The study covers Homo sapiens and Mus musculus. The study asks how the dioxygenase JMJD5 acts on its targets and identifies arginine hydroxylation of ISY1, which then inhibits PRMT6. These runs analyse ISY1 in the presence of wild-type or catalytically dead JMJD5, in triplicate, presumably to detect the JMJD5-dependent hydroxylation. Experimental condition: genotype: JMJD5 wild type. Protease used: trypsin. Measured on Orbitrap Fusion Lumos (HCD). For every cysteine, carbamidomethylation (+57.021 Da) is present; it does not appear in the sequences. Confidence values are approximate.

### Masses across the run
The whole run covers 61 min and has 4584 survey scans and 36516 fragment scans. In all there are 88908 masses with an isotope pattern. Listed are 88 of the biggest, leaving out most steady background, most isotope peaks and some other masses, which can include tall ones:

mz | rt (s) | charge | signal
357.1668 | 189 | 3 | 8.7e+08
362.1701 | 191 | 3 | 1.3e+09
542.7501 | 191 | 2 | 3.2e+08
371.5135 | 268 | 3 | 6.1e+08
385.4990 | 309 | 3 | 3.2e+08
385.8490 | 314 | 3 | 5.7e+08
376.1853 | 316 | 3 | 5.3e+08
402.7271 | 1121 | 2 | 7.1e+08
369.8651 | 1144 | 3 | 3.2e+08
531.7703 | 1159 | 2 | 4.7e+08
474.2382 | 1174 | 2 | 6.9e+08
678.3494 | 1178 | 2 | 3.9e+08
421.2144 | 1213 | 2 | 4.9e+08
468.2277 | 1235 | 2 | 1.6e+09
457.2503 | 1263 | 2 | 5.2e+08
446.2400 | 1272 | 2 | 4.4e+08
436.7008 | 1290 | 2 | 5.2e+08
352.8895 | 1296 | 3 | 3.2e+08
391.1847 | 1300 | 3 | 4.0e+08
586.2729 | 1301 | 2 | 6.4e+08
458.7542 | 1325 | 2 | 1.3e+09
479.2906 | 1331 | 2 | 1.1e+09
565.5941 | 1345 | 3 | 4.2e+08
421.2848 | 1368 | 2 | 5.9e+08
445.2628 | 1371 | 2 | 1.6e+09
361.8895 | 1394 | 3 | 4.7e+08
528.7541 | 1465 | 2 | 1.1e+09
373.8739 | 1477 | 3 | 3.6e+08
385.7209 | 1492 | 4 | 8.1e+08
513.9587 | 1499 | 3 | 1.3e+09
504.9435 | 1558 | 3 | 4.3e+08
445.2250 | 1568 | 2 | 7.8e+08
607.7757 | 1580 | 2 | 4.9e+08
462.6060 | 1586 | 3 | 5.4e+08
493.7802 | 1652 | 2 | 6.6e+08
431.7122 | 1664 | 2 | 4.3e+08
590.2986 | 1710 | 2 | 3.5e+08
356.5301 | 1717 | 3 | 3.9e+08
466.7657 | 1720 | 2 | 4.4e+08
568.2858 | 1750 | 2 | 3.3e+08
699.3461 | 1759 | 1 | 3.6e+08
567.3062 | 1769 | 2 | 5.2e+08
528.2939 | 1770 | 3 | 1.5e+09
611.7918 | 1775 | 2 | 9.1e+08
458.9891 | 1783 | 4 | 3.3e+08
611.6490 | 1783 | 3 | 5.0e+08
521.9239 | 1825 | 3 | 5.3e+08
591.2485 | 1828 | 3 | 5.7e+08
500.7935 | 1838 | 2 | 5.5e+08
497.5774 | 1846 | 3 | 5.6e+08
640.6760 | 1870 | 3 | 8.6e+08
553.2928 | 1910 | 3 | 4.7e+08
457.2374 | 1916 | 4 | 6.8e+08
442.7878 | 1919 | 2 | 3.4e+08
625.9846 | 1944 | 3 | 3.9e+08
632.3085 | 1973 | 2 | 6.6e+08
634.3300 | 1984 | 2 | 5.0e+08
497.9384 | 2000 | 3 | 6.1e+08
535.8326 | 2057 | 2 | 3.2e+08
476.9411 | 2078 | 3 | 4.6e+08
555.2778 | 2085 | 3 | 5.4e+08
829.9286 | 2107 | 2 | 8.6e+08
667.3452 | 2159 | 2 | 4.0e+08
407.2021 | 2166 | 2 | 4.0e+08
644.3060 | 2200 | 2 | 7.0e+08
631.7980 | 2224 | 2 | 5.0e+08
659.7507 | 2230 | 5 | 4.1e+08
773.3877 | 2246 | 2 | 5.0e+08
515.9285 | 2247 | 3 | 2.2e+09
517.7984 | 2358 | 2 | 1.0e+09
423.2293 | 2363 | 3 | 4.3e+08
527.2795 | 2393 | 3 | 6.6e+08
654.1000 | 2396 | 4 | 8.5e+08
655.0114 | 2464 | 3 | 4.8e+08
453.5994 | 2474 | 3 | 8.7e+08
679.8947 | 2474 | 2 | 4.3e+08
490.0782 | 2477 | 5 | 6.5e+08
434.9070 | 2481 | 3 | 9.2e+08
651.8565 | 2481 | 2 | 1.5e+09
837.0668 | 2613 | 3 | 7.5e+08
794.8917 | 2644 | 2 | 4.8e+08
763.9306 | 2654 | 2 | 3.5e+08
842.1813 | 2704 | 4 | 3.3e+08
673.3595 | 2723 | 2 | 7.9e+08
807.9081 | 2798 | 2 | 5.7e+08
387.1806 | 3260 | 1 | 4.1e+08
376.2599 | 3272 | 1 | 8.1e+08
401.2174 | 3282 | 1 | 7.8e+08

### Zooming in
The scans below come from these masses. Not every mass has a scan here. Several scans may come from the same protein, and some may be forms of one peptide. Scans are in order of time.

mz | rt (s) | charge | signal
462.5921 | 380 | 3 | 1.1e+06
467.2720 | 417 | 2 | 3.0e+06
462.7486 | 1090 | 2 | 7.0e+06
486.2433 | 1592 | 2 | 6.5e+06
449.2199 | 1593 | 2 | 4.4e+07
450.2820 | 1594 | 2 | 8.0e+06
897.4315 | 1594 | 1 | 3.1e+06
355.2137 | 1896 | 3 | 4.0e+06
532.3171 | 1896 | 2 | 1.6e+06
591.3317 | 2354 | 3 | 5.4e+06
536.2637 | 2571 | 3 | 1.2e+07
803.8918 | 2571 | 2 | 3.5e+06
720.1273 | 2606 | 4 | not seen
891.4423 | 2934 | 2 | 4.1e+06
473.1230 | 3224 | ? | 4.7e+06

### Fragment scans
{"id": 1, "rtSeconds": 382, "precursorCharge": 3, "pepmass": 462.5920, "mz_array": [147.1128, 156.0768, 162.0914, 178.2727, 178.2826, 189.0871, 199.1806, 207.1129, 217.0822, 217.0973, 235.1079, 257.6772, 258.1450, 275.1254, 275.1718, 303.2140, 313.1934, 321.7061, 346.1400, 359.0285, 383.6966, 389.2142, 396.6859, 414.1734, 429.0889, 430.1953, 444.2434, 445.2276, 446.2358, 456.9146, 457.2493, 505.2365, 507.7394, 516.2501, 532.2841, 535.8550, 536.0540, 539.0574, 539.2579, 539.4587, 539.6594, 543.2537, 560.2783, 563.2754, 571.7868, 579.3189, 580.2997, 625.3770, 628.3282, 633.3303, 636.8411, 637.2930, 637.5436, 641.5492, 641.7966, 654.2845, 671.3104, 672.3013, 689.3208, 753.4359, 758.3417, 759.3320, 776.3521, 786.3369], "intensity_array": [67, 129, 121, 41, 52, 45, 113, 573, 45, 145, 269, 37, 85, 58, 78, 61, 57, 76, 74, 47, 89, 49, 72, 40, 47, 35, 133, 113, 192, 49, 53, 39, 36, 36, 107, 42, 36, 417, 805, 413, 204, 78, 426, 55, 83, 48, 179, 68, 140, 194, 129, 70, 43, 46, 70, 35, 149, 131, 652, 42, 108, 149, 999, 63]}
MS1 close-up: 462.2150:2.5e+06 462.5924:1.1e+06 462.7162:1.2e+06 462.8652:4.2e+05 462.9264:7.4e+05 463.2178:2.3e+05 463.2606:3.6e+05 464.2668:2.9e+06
Putative peptide: LIRNQQTNDRK
Match confidence: 0.99
Source protein: Pre-mRNA-splicing factor CWC22 homolog (CWC22, Q9HCG8)
Fragment matches:
y1	147.1128
a2	199.1806
y2	303.2140
b5²⁺	313.1934
y7²⁺	445.2276
prec-NH3³⁺	456.9146
prec-NH3³⁺ M+1	457.2493
y4	532.2841
y9-NH3²⁺	571.7868
y9²⁺	580.2997
b5	625.3770
y10-NH3²⁺	628.3282
y5	633.3303
y10²⁺	636.8411
b6	753.4359
Another precursor seems to contribute: FSENGNQK, charge 2, m/z 462.21; its peaks: b2 235.1079, y2 275.1718, y3 389.2142, y4 446.2358, y5 560.2783, y6 689.3208, y7 776.3521

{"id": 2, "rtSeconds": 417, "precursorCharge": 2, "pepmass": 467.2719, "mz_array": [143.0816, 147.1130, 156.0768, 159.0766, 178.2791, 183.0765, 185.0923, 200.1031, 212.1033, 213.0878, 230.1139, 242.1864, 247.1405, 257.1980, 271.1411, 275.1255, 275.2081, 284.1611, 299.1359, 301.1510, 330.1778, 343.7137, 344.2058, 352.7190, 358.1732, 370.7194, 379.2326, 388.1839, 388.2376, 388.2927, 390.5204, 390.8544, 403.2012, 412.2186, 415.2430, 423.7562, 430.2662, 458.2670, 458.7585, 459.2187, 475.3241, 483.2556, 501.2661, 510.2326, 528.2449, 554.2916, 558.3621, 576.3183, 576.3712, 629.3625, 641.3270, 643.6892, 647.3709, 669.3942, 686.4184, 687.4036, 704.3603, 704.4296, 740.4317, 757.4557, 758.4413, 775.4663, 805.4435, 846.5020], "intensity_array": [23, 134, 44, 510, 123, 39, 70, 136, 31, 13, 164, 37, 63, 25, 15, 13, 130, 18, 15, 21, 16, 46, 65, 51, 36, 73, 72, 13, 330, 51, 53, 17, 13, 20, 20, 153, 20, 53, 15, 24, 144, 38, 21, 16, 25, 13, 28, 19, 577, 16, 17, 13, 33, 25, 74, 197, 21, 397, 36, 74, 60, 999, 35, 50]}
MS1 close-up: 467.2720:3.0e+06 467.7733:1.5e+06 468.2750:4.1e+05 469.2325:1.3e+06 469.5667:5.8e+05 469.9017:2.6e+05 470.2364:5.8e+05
Putative peptide: SAAQTSLKK
Match confidence: 0.99
Source protein: F-box only protein 5 (FBXO5, Q9UKT4)
Fragment matches:
int AA	143.0816
y1	147.1130
b2	159.0766
int AQ	200.1031
b3-H2O	212.1033
b3	230.1139
int LK	242.1864
y2-H2O	257.1980
int AAQ	271.1411
y2	275.2081
int AQT	301.1510
a4	330.1778
y6-H2O²⁺	343.7137
y6-NH3²⁺	344.2058
y6²⁺	352.7190
b4	358.1732
y7-H2O²⁺	379.2326
int AQTS	388.1839
y7²⁺	388.2376
y3	388.2927
y8-NH3²⁺	415.2430
y8²⁺	423.7562
int TSLK	430.2662
prec-H2O²⁺	458.2670
prec-NH3²⁺	458.7585
b5	459.2187
y4	475.3241
b6-H2O	528.2449
y5-H2O	558.3621
y5	576.3712
b7-H2O	641.3270
y6-H2O	686.4184
y6-NH3	687.4036
y6	704.4296
y7-H2O	757.4557
y7-NH3	758.4413
y7	775.4663
y8	846.5020

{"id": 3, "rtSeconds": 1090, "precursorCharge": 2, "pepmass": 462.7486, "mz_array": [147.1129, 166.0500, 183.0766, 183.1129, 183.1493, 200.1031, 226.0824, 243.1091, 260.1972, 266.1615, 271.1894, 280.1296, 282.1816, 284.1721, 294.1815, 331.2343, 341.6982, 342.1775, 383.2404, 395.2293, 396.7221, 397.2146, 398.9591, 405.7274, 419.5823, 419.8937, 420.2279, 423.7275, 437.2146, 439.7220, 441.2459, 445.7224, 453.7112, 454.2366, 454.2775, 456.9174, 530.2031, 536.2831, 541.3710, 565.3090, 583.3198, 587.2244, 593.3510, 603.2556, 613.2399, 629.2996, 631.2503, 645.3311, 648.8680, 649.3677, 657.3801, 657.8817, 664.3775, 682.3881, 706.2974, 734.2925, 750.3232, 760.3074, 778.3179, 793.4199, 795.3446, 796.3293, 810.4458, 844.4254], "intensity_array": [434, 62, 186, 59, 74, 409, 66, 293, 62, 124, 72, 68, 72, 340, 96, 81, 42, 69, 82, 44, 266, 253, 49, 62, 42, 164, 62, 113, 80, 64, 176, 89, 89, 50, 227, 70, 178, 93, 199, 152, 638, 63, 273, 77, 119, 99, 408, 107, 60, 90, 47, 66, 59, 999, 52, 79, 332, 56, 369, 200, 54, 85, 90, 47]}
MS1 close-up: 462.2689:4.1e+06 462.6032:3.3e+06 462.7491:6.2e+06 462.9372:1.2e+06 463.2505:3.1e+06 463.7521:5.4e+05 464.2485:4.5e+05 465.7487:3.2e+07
Putative peptide: (+43.01)-AQVEAVHK
Match confidence: 0.85
Source protein: Band 4.1-like protein 5 (EPB41L5, Q9HCM4)
Fragment matches:
y1	147.1129
b2-NH3	226.0824
b2	243.1091
y2-H2O	266.1615
y2	284.1721
y6²⁺	341.6982
b3	342.1775
y3	383.2404
y7-H2O²⁺	396.7221
y7-NH3²⁺	397.2146
y7²⁺	405.7274
int EAVH	437.2146
prec-NH3²⁺	454.2366
y4	454.2775
y5-H2O	565.3090
y5	583.3198
y6-H2O	664.3775
y6	682.3881
y7-NH3	793.4199
y7	810.4458

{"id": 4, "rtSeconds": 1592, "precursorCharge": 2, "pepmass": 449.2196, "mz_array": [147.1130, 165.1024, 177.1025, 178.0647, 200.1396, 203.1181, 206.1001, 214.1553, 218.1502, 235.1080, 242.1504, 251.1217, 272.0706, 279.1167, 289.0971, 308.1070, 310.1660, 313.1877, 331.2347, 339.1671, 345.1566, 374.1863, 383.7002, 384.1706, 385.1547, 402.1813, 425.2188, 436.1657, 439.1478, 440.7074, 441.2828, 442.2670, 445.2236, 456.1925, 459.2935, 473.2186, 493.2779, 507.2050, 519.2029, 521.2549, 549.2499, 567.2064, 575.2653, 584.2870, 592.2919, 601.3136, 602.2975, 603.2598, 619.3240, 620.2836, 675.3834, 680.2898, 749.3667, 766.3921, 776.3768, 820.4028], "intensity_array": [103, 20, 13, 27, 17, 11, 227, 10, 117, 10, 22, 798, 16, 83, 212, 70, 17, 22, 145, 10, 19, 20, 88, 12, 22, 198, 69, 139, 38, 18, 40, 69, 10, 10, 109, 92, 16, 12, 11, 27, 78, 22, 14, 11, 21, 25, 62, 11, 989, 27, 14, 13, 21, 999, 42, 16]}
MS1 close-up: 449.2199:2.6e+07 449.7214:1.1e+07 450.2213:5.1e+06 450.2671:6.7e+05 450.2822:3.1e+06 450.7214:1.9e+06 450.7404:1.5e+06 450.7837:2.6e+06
Putative peptide: MFCQLAK
Match confidence: 0.99
Source protein: Cellular tumor antigen p53 (TP53, P04637)
Fragment matches:
y1	147.1130
y2-H2O	200.1396
int QL-CO	214.1553
y2	218.1502
int QL	242.1504
a2	251.1217
b2	279.1167
int CQ	289.0971
int FC	308.1070
y5²⁺	310.1660
int QLA	313.1877
y3	331.2347
y6²⁺	383.7002
int CQL	402.1813
int FCQ	436.1657
b3	439.1478
prec-NH3²⁺	440.7074
y4-H2O	441.2828
y4-NH3	442.2670
y4	459.2935
int CQLA	473.2186
int FCQL	549.2499
b4	567.2064
y5-NH3	602.2975
y5	619.3240
b5	680.2898
y6-NH3	749.3667
y6	766.3921

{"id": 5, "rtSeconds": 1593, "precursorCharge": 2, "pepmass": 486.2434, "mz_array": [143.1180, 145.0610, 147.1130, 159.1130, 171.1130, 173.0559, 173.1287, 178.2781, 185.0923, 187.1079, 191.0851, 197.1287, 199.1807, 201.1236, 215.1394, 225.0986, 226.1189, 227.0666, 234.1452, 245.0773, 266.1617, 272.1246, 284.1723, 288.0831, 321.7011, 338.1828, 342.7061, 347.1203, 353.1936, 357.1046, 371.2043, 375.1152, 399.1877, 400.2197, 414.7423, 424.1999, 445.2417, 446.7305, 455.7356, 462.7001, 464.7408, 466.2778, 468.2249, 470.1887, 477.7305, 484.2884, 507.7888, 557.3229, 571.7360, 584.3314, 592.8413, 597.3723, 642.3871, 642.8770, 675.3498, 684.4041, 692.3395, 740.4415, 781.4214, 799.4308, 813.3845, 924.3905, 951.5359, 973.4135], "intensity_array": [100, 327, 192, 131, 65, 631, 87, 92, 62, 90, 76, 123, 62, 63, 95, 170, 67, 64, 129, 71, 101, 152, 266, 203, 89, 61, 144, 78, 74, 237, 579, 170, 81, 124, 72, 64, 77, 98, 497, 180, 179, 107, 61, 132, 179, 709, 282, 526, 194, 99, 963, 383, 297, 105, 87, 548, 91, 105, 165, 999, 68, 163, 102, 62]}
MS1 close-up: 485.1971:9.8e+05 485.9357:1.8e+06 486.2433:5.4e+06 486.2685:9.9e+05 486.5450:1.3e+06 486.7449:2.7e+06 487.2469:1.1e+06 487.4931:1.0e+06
Putative peptide: (+43.01)-EDSLLSHK
Match confidence: 0.90
Source protein: Band 4.1-like protein 5 (EPB41L5, Q9HCM4)
Fragment matches:
a1	145.0610
y1	147.1130
b1	173.0559
int SL-CO	173.1287
int SL	201.1236
int SH	225.0986
y2-H2O	266.1617
y2	284.1723
b2	288.0831
int LSH	338.1828
y6²⁺	342.7061
a3	347.1203
y3-H2O	353.1936
b3-H2O	357.1046
y3	371.2043
b3	375.1152
y7²⁺	400.2197
y4-H2O	466.2778
b4-H2O	470.1887
prec-NH3²⁺	477.7305
y4	484.2884
y5	597.3723
y6	684.4041
y7-H2O	781.4214
y7	799.4308

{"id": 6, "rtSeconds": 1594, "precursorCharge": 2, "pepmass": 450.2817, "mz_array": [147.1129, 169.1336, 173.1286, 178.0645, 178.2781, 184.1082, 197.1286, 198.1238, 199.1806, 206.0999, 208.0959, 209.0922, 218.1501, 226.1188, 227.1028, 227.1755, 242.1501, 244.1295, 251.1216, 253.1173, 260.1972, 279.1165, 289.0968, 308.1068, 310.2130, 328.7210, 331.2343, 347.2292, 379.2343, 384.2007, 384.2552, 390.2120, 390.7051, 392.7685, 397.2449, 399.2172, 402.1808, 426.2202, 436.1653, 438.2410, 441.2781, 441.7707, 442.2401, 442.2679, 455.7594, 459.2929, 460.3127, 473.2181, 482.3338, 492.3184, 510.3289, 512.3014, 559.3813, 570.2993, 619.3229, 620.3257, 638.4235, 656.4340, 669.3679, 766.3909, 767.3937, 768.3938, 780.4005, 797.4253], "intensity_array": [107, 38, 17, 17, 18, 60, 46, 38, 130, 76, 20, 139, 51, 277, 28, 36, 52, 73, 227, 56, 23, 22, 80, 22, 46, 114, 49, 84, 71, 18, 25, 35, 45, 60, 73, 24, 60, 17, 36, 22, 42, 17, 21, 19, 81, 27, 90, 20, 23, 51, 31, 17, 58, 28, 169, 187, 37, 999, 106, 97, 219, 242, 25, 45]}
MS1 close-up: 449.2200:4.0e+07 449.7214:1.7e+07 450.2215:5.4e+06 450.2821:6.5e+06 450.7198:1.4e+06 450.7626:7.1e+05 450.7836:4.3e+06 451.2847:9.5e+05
Putative peptide: DKPVLSLK
Match confidence: 0.99
Source protein: F-box/LRR-repeat protein 4 (FBXL4, Q9UKA2)
Fragment matches:
y1	147.1129
int PV-CO	169.1336
int PV	197.1286
b2-H2O	226.1188
b2-NH3	227.1028
b2	244.1295
y2	260.1972
int PVL	310.2130
y6²⁺	328.7210
y3	347.2292
y7-NH3²⁺	384.2552
y7²⁺	392.7685
int PVLS	397.2449
prec-H2O²⁺	441.2781
prec-NH3²⁺	441.7707
y4	460.3127
int PVLSL	510.3289
y5	559.3813
y6-H2O	638.4235
y6	656.4340
Another precursor seems to contribute: MFCQLAK, charge 2, m/z 449.22; its peaks: y2 218.1501, b2 279.1165, y3 331.2343, y4 459.2929, y5 619.3229, y6 766.3909

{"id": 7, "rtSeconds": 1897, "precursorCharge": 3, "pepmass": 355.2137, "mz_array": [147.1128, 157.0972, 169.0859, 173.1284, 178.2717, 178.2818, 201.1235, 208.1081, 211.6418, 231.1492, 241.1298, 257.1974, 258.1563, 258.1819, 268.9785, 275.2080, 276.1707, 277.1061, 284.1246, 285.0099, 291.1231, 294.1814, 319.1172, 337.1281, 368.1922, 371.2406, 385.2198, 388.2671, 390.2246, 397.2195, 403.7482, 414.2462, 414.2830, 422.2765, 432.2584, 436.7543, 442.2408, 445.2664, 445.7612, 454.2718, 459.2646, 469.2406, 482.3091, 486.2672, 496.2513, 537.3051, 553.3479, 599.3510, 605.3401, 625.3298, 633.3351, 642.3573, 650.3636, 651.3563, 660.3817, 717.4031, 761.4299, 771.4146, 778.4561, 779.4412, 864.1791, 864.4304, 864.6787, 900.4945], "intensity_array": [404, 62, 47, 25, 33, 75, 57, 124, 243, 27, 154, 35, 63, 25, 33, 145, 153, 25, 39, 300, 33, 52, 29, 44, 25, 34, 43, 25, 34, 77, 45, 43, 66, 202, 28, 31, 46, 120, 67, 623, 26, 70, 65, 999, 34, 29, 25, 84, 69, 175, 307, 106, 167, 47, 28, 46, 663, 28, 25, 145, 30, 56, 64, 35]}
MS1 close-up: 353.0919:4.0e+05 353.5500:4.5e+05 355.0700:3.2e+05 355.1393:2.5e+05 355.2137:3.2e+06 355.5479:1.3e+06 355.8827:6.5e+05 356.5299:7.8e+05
Putative peptide: (+43.01)-ITRLDFKK
Match confidence: 0.90
Source protein: Band 4.1-like protein 5 (EPB41L5, Q9HCM4)
Fragment matches:
y1	147.1128
b1	157.0972
y3²⁺	211.6418
y2-H2O	257.1974
y2-NH3	258.1819
y2	275.2080
int TRL	371.2406
int RLD	385.2198
b3-NH3	397.2195
y6²⁺	403.7482
b3	414.2462
y3	422.2765
y7-H2O²⁺	445.2664
y7-NH3²⁺	445.7612
y7²⁺	454.2718
b7²⁺	459.2646
int TRLD	486.2672
y4	537.3051
b5-NH3	625.3298
b5	642.3573
b6-H2O	771.4146
b7-NH3	900.4945

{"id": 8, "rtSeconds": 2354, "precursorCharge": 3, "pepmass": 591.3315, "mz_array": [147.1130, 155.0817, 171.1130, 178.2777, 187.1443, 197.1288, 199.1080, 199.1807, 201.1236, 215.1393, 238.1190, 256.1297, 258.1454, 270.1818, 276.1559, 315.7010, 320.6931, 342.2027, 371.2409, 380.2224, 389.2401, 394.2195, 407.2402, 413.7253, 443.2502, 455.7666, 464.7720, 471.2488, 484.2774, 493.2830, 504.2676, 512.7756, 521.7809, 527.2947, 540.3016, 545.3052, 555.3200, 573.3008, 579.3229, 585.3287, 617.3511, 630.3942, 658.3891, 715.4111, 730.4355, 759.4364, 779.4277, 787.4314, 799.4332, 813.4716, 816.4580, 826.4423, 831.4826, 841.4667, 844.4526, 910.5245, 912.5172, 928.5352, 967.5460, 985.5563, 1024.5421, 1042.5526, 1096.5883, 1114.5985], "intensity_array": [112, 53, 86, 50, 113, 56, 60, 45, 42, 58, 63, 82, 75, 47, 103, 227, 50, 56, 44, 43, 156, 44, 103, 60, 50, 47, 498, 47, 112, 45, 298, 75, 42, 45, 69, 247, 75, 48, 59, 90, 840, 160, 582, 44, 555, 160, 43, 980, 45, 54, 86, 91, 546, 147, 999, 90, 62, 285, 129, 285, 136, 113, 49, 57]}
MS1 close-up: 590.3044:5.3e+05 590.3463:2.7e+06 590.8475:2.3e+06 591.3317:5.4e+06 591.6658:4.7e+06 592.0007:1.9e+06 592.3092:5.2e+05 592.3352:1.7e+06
Putative peptide: TLRSSLEGPTILDIEK
Match confidence: 0.99
Source protein: Cytoplasmic FMR1-interacting protein 1 (CYFIP1, Q7L576)
Fragment matches:
y1	147.1130
int GP	155.0817
int PT-CO	171.1130
a2	187.1443
b2-H2O	197.1288
int PT	199.1080
int SL	201.1236
b2	215.1393
int GPT-H2O	238.1190
int GPT	256.1297
y2-H2O	258.1454
y2	276.1559
b6-H2O²⁺	320.6931
int ILD	342.2027
b3	371.2409
y3	389.2401
b7²⁺	394.2195
y7-H2O²⁺	407.2402
b8-H2O²⁺	413.7253
int TILD	443.2502
y8-H2O²⁺	455.7666
y8²⁺	464.7720
int LDIE	471.2488
y9-H2O²⁺	484.2774
y9²⁺	493.2830
y4	504.2676
b10-H2O²⁺	512.7756
b10²⁺	521.7809
b5-H2O	527.2947
int PTILD	540.3016
b5	545.3052
prec-H2O³⁺	585.3287
y5	617.3511
a6	630.3942
b6	658.3891
y6	730.4355
a7	759.4364
y14²⁺	779.4277
b7	787.4314
y7-H2O	813.4716
a8	816.4580
b8-H2O	826.4423
y7	831.4826
b8	844.4526
y8-H2O	910.5245
y8	928.5352
y9-H2O	967.5460
y9	985.5563
b10-H2O	1024.5421
b10	1042.5526
y10-H2O	1096.5883
y10	1114.5985

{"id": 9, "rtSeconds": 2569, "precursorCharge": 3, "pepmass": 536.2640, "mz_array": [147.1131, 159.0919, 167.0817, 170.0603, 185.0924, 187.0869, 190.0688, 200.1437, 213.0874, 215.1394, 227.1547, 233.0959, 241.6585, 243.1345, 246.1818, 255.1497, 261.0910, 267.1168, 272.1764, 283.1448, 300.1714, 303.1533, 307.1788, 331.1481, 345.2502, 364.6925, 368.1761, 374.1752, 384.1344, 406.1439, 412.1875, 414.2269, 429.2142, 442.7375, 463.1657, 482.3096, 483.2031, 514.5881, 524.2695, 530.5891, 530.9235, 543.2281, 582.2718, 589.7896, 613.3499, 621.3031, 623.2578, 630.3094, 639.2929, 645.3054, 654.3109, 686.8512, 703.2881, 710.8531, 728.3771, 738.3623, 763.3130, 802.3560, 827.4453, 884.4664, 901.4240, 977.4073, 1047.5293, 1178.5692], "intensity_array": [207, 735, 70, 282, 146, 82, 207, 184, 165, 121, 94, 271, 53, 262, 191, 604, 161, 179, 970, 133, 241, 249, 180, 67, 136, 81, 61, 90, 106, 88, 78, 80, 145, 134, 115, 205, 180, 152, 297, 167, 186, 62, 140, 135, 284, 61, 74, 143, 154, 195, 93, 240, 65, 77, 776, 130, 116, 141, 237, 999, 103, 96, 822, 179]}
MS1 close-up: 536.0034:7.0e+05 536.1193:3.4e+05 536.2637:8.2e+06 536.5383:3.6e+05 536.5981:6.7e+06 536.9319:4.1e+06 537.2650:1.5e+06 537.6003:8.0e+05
Putative peptide: WLEMYGVDMHVVK
Match confidence: 0.99
Source protein: Band 4.1-like protein 5 (EPB41L5, Q9HCM4)
Fragment matches:
y1	147.1131
Imm-W	159.0919
int LE-CO	215.1394
int EM-CO	233.0959
y4²⁺	241.6585
int LE	243.1345
y2	246.1818
int EM	261.0910
a2	272.1764
b2	300.1714
y5²⁺	307.1788
y3	345.2502
y6²⁺	364.6925
int MHV	368.1761
int LEM	374.1752
int DMH	384.1344
y7²⁺	414.2269
b3	429.2142
y8²⁺	442.7375
y4	482.3096
int VDMH	483.2031
y9²⁺	524.2695
prec-NH3³⁺	530.5891
prec-NH3³⁺ M+1	530.9235
y10²⁺	589.7896
y5	613.3499
y11-H2O²⁺	645.3054
y11²⁺	654.3109
y12²⁺	710.8531
y6	728.3771
y7	827.4453
y8	884.4664
y9	1047.5293
y10	1178.5692

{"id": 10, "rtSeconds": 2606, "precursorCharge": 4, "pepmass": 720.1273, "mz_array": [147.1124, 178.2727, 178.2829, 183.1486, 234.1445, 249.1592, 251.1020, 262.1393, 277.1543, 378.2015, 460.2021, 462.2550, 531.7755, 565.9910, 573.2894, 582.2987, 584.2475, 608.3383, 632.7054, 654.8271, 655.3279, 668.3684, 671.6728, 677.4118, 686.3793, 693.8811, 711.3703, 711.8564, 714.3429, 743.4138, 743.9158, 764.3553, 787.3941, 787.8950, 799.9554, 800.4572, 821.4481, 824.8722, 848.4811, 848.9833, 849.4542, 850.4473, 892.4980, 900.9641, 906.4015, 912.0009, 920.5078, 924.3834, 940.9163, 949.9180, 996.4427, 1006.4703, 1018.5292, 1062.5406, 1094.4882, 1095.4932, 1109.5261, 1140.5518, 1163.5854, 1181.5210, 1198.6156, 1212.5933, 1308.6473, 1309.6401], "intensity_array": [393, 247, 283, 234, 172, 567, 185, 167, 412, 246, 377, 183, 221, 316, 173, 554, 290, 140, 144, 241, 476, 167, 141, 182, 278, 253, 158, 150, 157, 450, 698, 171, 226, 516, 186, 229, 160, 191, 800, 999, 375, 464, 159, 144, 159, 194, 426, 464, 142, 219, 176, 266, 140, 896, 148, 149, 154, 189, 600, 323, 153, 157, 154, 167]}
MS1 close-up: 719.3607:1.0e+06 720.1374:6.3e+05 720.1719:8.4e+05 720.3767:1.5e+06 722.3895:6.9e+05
Putative peptide: DYERLSCIGSPIVSPRIVQLETESK isolated at M+1
Match confidence: 0.90
Source protein: F-box only protein 5 (FBXO5, Q9UKT4)
Fragment matches:
y1	147.1124
y2	234.1445
a2	251.1020
y15³⁺	565.9910
y12²⁺	693.8811
y13²⁺	743.4138
y13²⁺ M+1	743.9158
b6	764.3553
y14²⁺	799.9554
y14²⁺ M+1	800.4572
y15²⁺	848.4811
y15²⁺ M+1	848.9833
y17-NH3²⁺	912.0009
y17²⁺	920.5078
b7	924.3834
b9	1094.4882
b9 M+1	1095.4932
b10	1181.5210
b21-NH3²⁺	1198.6156

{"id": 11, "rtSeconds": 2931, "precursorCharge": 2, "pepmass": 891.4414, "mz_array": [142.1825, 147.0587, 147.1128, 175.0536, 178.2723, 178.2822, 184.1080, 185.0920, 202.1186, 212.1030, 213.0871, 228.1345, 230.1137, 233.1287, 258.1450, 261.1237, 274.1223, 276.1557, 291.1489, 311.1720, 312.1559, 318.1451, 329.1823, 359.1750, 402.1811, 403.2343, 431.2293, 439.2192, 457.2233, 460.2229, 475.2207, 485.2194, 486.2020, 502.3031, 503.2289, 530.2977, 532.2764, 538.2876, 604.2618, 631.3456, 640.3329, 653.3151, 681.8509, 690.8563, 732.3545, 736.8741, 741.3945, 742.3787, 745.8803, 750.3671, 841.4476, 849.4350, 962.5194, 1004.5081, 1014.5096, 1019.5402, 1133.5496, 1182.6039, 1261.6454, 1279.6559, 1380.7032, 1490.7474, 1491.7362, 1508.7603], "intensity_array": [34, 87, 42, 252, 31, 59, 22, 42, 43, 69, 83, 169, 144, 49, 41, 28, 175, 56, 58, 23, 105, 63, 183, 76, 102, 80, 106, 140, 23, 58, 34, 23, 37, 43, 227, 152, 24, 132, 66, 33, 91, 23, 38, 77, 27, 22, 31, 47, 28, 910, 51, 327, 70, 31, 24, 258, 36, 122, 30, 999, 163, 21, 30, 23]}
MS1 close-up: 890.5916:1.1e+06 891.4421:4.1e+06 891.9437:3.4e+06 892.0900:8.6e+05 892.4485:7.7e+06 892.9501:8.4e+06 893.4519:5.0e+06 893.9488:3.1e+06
Putative peptide: LCQGRVFSSGNAVVCK
Match confidence: 0.25
Source protein: Interferon regulatory factor 8 (Irf8, Q3U068, Mus musculus), if the peptide is right
Fragment matches:
y1	147.1128
b2	274.1223
b3	402.1811
y13-H2O²⁺	681.8509
y13²⁺	690.8563
y14-H2O²⁺	745.8803
y13	1380.7032
y14-H2O	1490.7474
y14-NH3	1491.7362
y14	1508.7603

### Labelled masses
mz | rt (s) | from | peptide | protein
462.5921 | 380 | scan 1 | LIRNQQTNDRK | CWC22
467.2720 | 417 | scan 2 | SAAQTSLKK | FBXO5
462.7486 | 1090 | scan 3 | (+43.01)-AQVEAVHK | EPB41L5
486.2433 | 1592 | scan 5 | (+43.01)-EDSLLSHK | EPB41L5
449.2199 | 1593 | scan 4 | MFCQLAK | TP53
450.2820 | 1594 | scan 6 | DKPVLSLK | FBXL4
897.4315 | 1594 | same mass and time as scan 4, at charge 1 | MFCQLAK | TP53
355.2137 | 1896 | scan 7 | (+43.01)-ITRLDFKK | EPB41L5
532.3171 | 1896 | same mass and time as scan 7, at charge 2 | (+43.01)-ITRLDFKK | EPB41L5
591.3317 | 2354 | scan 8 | TLRSSLEGPTILDIEK | CYFIP1
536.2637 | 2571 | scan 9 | WLEMYGVDMHVVK | EPB41L5
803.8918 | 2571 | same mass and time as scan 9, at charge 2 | WLEMYGVDMHVVK | EPB41L5
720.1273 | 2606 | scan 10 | DYERLSCIGSPIVSPRIVQLETESK isolated at M+1 | FBXO5
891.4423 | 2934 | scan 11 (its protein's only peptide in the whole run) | LCQGRVFSSGNAVVCK (only a guess) | Irf8, if the peptide is right (rests on one peptide)
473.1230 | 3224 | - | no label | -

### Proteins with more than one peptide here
- Scans 2 and 10: 2 peptides of F-box only protein 5 (FBXO5, Q9UKT4). These scans cover residues 89-113 and 331-339 of its 447 residues.
- Scans 3, 5, 7 and 9: 4 peptides of Band 4.1-like protein 5 (EPB41L5, Q9HCM4). These scans cover residues 226-238, 271-278, 569-576 and 580-587 of its 733 residues.